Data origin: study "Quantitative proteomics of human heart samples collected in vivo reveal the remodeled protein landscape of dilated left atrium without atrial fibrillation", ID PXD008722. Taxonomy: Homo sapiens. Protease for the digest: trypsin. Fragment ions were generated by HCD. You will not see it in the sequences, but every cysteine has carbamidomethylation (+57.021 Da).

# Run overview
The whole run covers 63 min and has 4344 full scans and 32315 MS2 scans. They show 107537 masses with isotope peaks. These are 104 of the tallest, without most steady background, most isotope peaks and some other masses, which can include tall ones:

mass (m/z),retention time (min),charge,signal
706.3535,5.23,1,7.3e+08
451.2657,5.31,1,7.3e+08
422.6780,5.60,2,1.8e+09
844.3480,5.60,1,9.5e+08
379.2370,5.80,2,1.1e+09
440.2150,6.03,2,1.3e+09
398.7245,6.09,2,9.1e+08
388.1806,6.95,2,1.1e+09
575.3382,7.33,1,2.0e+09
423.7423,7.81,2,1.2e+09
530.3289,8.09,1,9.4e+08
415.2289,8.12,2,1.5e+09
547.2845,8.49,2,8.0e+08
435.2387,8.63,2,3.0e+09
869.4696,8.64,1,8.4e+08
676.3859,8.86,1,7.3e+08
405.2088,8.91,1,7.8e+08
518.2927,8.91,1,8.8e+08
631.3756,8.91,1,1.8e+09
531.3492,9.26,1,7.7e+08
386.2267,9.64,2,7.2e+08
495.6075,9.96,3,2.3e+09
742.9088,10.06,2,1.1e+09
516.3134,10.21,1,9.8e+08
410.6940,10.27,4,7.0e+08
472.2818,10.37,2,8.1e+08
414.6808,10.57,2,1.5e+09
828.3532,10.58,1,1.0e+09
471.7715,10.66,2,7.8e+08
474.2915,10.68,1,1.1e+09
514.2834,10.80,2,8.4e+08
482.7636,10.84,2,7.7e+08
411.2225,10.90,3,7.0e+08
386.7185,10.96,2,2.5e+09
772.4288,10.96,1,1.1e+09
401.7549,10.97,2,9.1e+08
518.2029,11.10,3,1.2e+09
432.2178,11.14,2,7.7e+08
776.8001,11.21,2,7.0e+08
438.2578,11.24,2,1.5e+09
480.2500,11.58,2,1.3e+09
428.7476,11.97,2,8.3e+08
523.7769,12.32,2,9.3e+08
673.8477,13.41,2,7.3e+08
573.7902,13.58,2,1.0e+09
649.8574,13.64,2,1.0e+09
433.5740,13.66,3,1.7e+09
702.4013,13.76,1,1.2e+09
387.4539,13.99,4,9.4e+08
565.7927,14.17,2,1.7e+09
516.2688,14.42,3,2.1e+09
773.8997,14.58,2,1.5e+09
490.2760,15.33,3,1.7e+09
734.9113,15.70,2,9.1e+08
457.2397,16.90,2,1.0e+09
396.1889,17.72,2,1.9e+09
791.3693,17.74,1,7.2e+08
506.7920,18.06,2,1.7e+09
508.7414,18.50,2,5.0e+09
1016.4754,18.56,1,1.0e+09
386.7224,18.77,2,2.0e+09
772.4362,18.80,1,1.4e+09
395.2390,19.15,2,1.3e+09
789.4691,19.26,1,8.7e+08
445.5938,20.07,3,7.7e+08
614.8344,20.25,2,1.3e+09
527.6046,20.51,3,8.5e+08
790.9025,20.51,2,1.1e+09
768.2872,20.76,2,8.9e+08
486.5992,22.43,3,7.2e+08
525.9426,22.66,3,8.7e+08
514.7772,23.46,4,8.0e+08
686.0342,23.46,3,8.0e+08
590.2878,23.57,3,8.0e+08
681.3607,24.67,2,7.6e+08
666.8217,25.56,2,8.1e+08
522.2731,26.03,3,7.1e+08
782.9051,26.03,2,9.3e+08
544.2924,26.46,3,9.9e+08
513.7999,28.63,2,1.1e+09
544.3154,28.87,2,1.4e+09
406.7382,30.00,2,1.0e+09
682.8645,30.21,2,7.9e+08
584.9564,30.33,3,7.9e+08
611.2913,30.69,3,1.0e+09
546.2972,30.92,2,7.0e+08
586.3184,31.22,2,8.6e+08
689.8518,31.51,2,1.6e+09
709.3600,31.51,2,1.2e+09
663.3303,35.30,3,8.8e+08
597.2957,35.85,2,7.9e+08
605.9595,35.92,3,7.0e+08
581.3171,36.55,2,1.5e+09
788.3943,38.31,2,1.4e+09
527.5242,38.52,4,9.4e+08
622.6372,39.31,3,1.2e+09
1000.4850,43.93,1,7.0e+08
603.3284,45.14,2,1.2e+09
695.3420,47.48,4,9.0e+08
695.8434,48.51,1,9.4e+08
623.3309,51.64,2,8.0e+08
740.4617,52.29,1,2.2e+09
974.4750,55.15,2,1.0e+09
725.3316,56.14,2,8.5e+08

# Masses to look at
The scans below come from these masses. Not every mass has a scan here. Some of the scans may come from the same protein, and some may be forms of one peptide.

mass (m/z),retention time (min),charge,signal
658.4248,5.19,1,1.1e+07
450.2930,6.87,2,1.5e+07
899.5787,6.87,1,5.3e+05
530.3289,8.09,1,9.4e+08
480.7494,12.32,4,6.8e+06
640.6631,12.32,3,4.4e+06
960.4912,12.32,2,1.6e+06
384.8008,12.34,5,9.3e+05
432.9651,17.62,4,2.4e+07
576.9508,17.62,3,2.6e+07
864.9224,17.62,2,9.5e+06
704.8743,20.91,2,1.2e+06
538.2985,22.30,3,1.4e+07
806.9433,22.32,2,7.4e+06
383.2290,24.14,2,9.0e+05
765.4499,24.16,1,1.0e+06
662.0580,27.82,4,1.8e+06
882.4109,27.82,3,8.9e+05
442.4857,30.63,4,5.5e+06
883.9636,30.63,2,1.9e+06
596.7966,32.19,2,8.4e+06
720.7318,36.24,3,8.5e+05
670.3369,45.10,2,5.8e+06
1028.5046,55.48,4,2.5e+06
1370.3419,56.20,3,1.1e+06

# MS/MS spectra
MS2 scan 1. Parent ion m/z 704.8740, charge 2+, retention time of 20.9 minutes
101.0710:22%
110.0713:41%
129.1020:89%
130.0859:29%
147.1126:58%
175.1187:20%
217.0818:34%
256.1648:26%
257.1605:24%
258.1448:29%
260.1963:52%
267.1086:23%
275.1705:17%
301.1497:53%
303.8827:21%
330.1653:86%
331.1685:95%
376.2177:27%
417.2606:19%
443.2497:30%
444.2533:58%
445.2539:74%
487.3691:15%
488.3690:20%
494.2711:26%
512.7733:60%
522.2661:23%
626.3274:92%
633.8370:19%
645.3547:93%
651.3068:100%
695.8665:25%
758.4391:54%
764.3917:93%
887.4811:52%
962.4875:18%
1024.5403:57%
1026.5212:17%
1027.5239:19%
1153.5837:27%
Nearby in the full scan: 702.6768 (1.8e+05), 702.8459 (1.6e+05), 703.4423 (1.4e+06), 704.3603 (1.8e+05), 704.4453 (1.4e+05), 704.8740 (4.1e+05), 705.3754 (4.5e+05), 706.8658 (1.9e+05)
Fragment matches:
651.3068: b(6)
764.3917: b(7)
645.3547: y(6)
129.1020: y(1)-18
512.7733: y(9)(2+)
147.1126: y(1)
1024.5403: y(9)
758.4391: y(7)
301.1497: ATQ internal
887.4811: y(8)
110.0713: immonium H
130.0859: y(1)-17
258.1448: y(2)-17
376.2177: y(3)
1153.5837: y(10)
256.1648: b(3)
494.2711: a(5)
695.8665: p-18(2+)
257.1605: y(2)-18
267.1086: EH internal
522.2661: b(5)
101.0710: immonium Q
633.8370: y(11)(2+)
962.4875: b(9)
275.1705: y(2)
Possible peptides:
1. AAIEHELPTATQK | 0.99

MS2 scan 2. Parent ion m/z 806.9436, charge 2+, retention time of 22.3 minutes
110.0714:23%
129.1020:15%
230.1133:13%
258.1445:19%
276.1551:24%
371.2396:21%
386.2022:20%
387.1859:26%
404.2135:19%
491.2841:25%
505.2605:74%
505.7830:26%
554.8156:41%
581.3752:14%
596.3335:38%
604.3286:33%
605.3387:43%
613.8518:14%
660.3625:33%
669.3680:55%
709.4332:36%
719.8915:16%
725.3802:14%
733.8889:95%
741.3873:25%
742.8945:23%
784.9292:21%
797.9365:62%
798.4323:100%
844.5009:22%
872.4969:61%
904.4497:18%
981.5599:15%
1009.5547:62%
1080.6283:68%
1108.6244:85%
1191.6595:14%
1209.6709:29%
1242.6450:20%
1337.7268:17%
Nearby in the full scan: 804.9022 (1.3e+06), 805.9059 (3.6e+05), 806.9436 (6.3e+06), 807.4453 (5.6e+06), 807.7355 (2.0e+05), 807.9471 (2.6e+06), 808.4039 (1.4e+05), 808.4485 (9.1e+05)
Fragment matches:
798.4323: p-17(2+)
733.8889: b(12)(2+)
1108.6244: b(9)
505.2605: y(4)
1080.6283: a(9)
1009.5547: b(8)
797.9365: p-18(2+)
872.4969: b(7)
669.3680: b(11)(2+)
605.3387: b(10)(2+)
554.8156: b(9)(2+)
596.3335: b(10)-18(2+)
709.4332: b(6)
660.3625: b(11)-18(2+)
604.3286: y(5)
1209.6709: b(10)
387.1859: y(3)-17
741.3873: y(6)
276.1551: y(2)
110.0714: immonium H
844.5009: a(7)
371.2396: b(3)
1242.6450: y(10)
386.2022: y(3)-18
258.1445: y(2)-18
404.2135: y(3)
904.4497: y(7)
1337.7268: b(11)
719.8915: y(12)-18(2+)
981.5599: a(8)
129.1020: y(1)-18
581.3752: b(5)
1191.6595: b(10)-18
725.3802: b(12)-17(2+)
230.1133: TQ internal
Possible peptides:
1. RLTPLQYHVTQEK | 0.99

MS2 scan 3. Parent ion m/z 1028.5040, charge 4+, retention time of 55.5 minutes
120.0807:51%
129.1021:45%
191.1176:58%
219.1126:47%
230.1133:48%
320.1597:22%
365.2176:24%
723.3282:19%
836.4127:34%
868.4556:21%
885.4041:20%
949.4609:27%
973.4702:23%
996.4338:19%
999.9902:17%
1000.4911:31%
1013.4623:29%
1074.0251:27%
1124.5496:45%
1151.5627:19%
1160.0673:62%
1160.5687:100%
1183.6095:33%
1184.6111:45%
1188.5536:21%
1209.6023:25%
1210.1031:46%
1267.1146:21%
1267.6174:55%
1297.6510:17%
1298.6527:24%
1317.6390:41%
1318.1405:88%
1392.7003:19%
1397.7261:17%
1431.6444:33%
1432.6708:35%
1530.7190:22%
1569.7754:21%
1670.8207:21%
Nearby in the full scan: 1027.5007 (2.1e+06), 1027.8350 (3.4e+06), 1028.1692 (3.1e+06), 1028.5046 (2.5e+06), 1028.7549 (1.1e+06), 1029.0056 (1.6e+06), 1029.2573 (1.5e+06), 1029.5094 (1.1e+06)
Fragment matches:
120.0807: immonium F
129.1021: y(1)-18
1431.6444: y(12)
1013.4623: y(9)
1530.7190: y(13)
868.4556: b(16)(2+)
1188.5536: y(21)(2+)
885.4041: y(8)
1392.7003: b(13)
996.4338: y(9)-17
Possible peptides:
1. AIKEGDLSTKYDAPFVFAEVNADVVDW(kyn)IQQDDGSVHK | 0.40

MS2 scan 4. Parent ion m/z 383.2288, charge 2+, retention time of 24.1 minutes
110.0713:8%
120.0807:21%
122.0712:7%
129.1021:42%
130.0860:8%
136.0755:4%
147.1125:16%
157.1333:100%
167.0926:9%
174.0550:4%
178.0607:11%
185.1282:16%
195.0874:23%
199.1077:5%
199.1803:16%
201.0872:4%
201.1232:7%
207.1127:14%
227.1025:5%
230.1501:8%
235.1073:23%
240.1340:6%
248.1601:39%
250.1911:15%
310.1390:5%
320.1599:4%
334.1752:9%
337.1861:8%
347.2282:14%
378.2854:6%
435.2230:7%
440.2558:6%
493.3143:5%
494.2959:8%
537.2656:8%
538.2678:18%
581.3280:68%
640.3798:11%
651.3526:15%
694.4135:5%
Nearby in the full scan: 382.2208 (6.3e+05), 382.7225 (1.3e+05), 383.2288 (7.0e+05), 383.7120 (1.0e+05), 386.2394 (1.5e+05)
Fragment matches:
157.1333: a(2)
581.3280: y(5)
129.1021: y(1)-18
248.1601: y(2)
235.1073: SF internal
120.0807: immonium F
185.1282: b(2)
147.1125: y(1)
347.2282: y(3)
207.1127: SF-28 internal
334.1752: SFV internal
230.1501: y(2)-18
494.2959: y(4)
130.0860: y(1)-17
435.2230: SFVT internal
201.1232: IS internal
694.4135: y(6)
Possible peptides:
1. AISFVTK | 0.99

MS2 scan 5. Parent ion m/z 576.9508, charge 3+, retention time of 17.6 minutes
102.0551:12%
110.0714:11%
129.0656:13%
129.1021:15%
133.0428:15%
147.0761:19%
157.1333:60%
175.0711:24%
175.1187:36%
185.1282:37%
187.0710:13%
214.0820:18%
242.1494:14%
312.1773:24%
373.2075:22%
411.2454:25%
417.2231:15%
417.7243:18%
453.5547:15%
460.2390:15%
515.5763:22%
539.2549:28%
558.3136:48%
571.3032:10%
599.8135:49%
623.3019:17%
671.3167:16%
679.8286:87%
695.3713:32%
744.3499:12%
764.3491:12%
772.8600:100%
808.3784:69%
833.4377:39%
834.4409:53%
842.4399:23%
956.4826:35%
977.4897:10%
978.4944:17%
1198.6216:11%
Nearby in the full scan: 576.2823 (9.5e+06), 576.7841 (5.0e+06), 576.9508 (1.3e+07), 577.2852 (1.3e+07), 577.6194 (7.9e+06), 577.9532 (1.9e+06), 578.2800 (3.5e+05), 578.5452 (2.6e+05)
Fragment matches:
772.8600: y(13)(2+)
679.8286: y(11)(2+)
808.3784: y(14)(2+)
157.1333: a(2)
599.8135: y(10)(2+)
558.3136: y(4)
185.1282: b(2)
175.1187: y(1)
956.4826: y(7)
695.3713: y(5)
539.2549: y(14)(3+)
411.2454: y(3)
312.1773: y(2)
842.4399: y(6)
515.5763: y(13)(3+)
671.3167: y(11)-17(2+)
133.0428: immonium C(cam)
242.1494: b(3)
129.0656: AG internal
187.0710: GE internal
764.3491: y(13)-17(2+)
102.0551: immonium E
744.3499: y(12)(2+)
110.0714: immonium H
1198.6216: y(10)
571.3032: y(9)(2+)
Possible peptides:
1. LAGECGGKNFHFVHR | 0.99

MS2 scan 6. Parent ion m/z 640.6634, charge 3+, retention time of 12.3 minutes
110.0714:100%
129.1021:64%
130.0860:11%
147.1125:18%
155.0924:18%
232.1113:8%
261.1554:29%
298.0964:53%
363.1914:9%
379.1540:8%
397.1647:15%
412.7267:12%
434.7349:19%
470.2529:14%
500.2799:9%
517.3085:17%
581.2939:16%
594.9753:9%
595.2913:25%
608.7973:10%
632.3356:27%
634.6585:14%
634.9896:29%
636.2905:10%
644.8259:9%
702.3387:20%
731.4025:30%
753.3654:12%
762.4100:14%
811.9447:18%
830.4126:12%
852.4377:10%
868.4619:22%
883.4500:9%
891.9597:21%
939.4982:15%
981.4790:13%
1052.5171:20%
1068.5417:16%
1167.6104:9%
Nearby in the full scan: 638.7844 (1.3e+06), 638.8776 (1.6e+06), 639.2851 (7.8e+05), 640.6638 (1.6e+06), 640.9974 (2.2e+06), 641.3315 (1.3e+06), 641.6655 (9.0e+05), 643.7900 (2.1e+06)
Fragment matches:
110.0714: immonium H
129.1021: y(1)-18
298.0964: b(2)
731.4025: y(6)
261.1554: y(2)
634.9896: p-17(3+)
632.3356: y(5)
595.2913: b(10)(2+)
868.4619: y(7)
891.9597: y(15)(2+)
1052.5171: b(9)
702.3387: b(12)(2+)
434.7349: y(7)(2+)
811.9447: y(14)(2+)
147.1125: y(1)
517.3085: y(4)
1068.5417: y(9)
939.4982: y(8)
397.1647: b(3)
470.2529: y(8)(2+)
634.6585: p-18(3+)
762.4100: y(13)(2+)
981.4790: b(8)
830.4126: b(14)(2+)
753.3654: b(6)
130.0860: y(1)-17
636.2905: b(5)-18
852.4377: b(7)
1167.6104: y(10)
594.9753: y(15)(3+)
500.2799: y(4)-17
644.8259: b(11)(2+)
883.4500: y(15)-17(2+)
379.1540: b(3)-18
Possible peptides:
1. HCVKEVVEAHVDQKNK | 0.99

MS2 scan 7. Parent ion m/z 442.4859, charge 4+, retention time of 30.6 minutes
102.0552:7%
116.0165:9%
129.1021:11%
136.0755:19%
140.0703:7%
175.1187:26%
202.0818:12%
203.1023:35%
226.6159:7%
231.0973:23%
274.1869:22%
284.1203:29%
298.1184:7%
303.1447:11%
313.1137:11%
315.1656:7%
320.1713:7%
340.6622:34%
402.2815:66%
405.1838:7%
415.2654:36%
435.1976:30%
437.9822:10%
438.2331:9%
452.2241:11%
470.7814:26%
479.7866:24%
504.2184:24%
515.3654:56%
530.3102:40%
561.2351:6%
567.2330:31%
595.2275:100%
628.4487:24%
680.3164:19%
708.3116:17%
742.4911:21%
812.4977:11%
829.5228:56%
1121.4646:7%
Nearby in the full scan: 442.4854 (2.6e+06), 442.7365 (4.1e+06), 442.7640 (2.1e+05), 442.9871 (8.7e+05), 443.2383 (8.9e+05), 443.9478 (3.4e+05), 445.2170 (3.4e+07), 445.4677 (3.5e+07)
Fragment matches:
595.2275: b(4)
402.2815: y(3)
515.3654: y(4)
829.5228: y(7)
530.3102: y(9)(2+)
415.2654: y(7)(2+)
203.1023: TE-28 internal
567.2330: a(4)
435.1976: b(3)
175.1187: y(1)
470.7814: y(8)-18(2+)
504.2184: b(8)-18(2+)
628.4487: y(5)
479.7866: y(8)(2+)
231.0973: TE internal
274.1869: y(2)
742.4911: y(6)
136.0755: immonium Y
680.3164: a(5)
708.3116: b(5)
202.0818: SN internal
812.4977: y(7)-17
303.1447: b(2)-17
437.9822: p-18(4+)
438.2331: p-17(4+)
405.1838: b(6)(2+)
102.0552: immonium E
320.1713: b(2)
298.1184: b(4)(2+)
1121.4646: b(9)-18
315.1656: SNL internal
561.2351: b(9)-18(2+)
Possible peptides:
1. YRDCLTESNLIKVR | 0.99

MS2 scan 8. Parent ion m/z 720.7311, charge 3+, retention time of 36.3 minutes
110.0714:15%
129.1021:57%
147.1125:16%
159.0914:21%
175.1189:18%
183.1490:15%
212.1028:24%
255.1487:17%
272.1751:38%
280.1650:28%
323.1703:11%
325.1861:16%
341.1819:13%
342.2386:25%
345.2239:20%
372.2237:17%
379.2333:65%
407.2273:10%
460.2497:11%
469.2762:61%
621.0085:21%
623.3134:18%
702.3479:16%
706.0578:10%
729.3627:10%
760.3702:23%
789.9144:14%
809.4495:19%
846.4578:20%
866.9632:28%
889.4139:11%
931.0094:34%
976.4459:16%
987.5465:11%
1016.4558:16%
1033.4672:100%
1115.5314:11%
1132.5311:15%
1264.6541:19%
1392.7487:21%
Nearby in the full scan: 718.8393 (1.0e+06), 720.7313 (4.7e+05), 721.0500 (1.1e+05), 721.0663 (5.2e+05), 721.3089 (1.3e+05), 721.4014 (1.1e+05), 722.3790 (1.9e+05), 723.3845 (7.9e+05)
Fragment matches:
469.2762: y(4)
129.1021: y(1)-18
272.1751: a(2)
931.0094: y(16)(2+)
866.9632: y(15)(2+)
159.0914: immonium W
621.0085: y(16)(3+)
846.4578: b(14)(2+)
809.4495: y(14)(2+)
372.2237: y(3)
147.1125: y(1)
789.9144: b(13)(2+)
323.1703: PPQ internal
987.5465: y(17)(2+)
Possible peptides:
1. WLKDQELSPREPVLPPQK | 0.90

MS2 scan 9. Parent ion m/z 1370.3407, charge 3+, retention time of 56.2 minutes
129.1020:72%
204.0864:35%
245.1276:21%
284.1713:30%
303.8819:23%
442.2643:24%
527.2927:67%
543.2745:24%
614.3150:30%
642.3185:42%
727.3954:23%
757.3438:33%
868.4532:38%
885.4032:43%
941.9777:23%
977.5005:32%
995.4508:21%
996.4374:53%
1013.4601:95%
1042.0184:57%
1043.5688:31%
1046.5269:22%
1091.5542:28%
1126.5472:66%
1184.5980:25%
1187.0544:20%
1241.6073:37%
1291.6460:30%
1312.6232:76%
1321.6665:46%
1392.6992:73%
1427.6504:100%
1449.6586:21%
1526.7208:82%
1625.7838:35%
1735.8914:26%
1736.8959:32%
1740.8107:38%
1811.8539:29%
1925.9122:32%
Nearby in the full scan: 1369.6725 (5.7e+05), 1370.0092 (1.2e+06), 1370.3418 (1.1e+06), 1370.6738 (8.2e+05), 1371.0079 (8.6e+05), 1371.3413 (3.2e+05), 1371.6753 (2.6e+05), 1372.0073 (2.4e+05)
Fragment matches:
1427.6504: y(12)
1013.4601: y(9)
1526.7208: y(13)
1312.6232: y(11)
1392.6992: b(13)
129.1020: y(1)-18
527.2927: y(5)
1126.5472: y(10)
1042.0184: b(19)(2+)
996.4374: y(9)-17
1321.6665: b(12)
885.4032: y(8)
642.3185: y(6)
868.4532: b(16)(2+)
1740.8107: y(15)
1241.6073: b(23)(2+)
1625.7838: y(14)
757.3438: y(7)
1736.8959: b(16) 13C
1925.9122: y(17)
977.5005: b(18)(2+)
1043.5688: b(10)
284.1713: y(2)
614.3150: b(6)
1811.8539: y(16)
1091.5542: b(20)(2+)
1735.8914: b(16)
442.2643: b(4)
941.9777: b(17)(2+)
727.3954: b(7)
995.4508: y(9)-18
245.1276: PF internal
Possible peptides:
1. AIKEGDLSTKYDAPFVFAEVNADVVDWIQQDDGSVHK as its M+2 isotope | 0.99

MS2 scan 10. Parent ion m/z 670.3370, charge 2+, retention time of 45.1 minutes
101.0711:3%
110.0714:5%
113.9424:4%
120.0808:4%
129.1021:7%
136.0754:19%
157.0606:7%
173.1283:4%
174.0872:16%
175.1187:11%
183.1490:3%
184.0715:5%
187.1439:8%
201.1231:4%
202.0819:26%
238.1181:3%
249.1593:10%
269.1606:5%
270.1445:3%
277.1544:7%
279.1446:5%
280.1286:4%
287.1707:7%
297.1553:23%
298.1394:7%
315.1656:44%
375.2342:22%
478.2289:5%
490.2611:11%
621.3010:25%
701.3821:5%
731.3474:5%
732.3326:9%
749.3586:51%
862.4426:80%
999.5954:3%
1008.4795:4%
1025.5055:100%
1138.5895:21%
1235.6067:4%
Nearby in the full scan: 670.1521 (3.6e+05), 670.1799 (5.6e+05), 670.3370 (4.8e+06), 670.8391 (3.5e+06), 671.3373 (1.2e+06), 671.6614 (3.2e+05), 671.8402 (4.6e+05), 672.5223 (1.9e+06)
Fragment matches:
1025.5055: y(8)
862.4426: y(7)
749.3586: y(6)
315.1656: b(3)
621.3010: y(5)
297.1553: b(3)-18
375.2342: y(3)
136.0754: immonium Y
175.1187: y(1)
490.2611: y(4)
249.1593: YL-28 internal
732.3326: y(6)-17
287.1707: a(3)
277.1544: YL internal
298.1394: b(3)-17
478.2289: b(4)
731.3474: y(6)-18
1008.4795: y(8)-17
173.1283: TV-28 internal
201.1231: TV internal
101.0711: immonium Q
Possible peptides:
1. NTVYLQMN(deam)SLR | 0.99

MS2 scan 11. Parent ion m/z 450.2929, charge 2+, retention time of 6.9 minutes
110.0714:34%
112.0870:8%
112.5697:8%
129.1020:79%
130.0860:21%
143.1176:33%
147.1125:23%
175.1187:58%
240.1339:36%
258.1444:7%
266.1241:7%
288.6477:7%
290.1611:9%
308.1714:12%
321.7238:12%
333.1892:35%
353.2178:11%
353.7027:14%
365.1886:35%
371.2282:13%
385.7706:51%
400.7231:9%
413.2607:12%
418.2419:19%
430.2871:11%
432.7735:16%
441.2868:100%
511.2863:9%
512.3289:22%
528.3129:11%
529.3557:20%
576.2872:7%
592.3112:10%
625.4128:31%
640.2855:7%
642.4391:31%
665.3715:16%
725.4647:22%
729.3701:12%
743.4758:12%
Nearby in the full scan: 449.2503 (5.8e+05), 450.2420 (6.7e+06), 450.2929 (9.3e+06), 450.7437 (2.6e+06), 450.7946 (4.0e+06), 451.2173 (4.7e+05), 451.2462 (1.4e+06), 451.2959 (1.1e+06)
Fragment matches:
441.2868: p-18(2+)
175.1187: y(1)
385.7706: y(6)(2+)
240.1339: b(2)-18
625.4128: y(5)-17
642.4391: y(5)
512.3289: y(4)-17
725.4647: b(6)
529.3557: y(4)
371.2282: b(3)
413.2607: y(3)-17
321.7238: y(5)(2+)
430.2871: y(3)
353.2178: b(3)-18
112.0870: immonium R-17
258.1444: b(2)
Possible peptides:
1. EKLVVRR | 0.99
Looks chimeric with: GLHQM(ox)GIK, charge 2, m/z 450.24; its peaks: y(1) 147.1125, b(3) 308.1714, y(5) 592.3112, b(6) 640.2855, y(6) 729.3701

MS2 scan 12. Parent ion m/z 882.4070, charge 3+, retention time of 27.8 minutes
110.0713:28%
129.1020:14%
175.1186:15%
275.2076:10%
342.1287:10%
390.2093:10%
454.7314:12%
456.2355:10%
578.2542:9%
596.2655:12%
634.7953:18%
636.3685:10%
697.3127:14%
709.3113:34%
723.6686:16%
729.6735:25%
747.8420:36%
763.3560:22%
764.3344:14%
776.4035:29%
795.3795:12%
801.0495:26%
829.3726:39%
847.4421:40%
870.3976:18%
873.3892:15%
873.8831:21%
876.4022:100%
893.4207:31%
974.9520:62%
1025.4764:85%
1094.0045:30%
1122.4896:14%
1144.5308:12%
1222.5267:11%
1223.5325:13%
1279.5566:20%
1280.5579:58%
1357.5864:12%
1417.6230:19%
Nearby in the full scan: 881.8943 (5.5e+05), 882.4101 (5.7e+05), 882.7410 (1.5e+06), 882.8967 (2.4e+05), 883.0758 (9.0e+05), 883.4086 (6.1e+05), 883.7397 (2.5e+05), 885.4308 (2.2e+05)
Fragment matches:
876.4022: p-18(3+)
1025.4764: y(17)(2+)
974.9520: y(16)(2+)
829.3726: y(14)(2+)
747.8420: y(13)(2+)
709.3113: b(12)-17(2+)
893.4207: y(15)(2+)
1094.0045: y(18)(2+)
110.0713: immonium H
801.0495: y(20)(3+)
763.3560: y(19)(3+)
1417.6230: b(12)-17
634.7953: y(11)(2+)
175.1186: y(1)
697.3127: b(6)
596.2655: b(5)
1144.5308: y(19)(2+)
454.7314: y(7)(2+)
390.2093: y(6)(2+)
578.2542: b(5)-18
Possible peptides:
1. EDITHTYKYPEGSSEEREAFTR | 0.99

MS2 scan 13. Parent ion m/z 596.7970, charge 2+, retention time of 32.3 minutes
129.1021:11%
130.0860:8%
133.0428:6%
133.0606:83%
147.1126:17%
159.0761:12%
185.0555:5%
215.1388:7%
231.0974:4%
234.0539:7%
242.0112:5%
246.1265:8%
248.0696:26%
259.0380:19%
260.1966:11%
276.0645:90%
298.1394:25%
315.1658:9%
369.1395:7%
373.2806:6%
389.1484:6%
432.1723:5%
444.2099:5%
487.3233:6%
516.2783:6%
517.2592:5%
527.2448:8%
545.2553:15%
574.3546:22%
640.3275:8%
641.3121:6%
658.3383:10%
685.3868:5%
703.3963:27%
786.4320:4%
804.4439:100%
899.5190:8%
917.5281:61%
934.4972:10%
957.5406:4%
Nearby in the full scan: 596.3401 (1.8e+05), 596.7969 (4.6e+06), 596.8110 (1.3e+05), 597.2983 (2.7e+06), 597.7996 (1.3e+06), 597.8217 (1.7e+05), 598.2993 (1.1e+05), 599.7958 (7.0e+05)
Fragment matches:
804.4439: y(7)
276.0645: b(2)
917.5281: y(8)
703.3963: y(6)
248.0696: a(2)
574.3546: y(5)
147.1126: y(1)
129.1021: y(1)-18
260.1966: y(2)
315.1658: SNL internal
130.0860: y(1)-17
899.5190: y(8)-18
215.1388: LT internal
133.0428: immonium C(cam)
373.2806: y(3)
389.1484: b(3)
487.3233: y(4)
432.1723: TESN internal
444.2099: ESNL internal
685.3868: y(6)-18
231.0974: TE internal
786.4320: y(7)-18
Possible peptides:
1. DCLTESNLIK | 0.99

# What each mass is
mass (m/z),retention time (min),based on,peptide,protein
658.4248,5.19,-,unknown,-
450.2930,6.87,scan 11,EKLVVRR,TGM2
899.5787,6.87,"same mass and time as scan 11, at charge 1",EKLVVRR,TGM2
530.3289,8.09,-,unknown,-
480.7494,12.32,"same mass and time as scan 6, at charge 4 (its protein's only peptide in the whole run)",HCVKEVVEAHVDQKNK,GATD3 (rests on one peptide)
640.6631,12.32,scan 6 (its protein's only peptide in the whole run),HCVKEVVEAHVDQKNK,GATD3 (rests on one peptide)
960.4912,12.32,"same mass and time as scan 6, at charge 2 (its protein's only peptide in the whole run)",HCVKEVVEAHVDQKNK,GATD3 (rests on one peptide)
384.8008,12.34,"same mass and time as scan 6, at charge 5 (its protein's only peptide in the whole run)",HCVKEVVEAHVDQKNK,GATD3 (rests on one peptide)
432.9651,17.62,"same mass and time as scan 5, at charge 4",LAGECGGKNFHFVHR,ALDH4A1
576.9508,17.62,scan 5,LAGECGGKNFHFVHR,ALDH4A1
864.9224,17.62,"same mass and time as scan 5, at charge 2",LAGECGGKNFHFVHR,ALDH4A1
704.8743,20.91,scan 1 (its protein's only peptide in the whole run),AAIEHELPTATQK,PPP1R21 (rests on one peptide)
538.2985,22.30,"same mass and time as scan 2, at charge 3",RLTPLQYHVTQEK,MSRB3 (or a close relative)
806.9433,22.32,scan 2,RLTPLQYHVTQEK,MSRB3 (or a close relative)
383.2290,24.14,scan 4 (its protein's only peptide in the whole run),AISFVTK,VIT (rests on one peptide)
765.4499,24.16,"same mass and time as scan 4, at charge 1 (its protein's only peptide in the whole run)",AISFVTK,VIT (rests on one peptide)
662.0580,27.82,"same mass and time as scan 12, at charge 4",EDITHTYKYPEGSSEEREAFTR,TGM2
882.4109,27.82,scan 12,EDITHTYKYPEGSSEEREAFTR,TGM2
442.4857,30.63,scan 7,YRDCLTESNLIKVR,TGM2
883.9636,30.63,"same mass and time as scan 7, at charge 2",YRDCLTESNLIKVR,TGM2
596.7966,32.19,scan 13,DCLTESNLIK,TGM2
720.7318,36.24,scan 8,WLKDQELSPREPVLPPQK,NDUFB6
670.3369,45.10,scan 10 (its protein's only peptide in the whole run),NTVYLQMN(deam)SLR,Immunoglobulin alpha-2 heavy chain (P0DOX2) (rests on one peptide)
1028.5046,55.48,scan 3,AIKEGDLSTKYDAPFVFAEVNADVVDW(kyn)IQQDDGSVHK (only a guess),"TGM2, if the peptide is right"
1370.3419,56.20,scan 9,AIKEGDLSTKYDAPFVFAEVNADVVDWIQQDDGSVHK as its M+2 isotope,TGM2

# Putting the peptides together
- Scans 7, 9, 11, 12 and 13: 5 peptides of Protein-glutamine gamma-glutamyltransferase 2 (TGM2, P21980). These scans cover residues 29-35, 378-414, 437-458 and 551-564 of its 687 residues. Scan 3 may belong here too.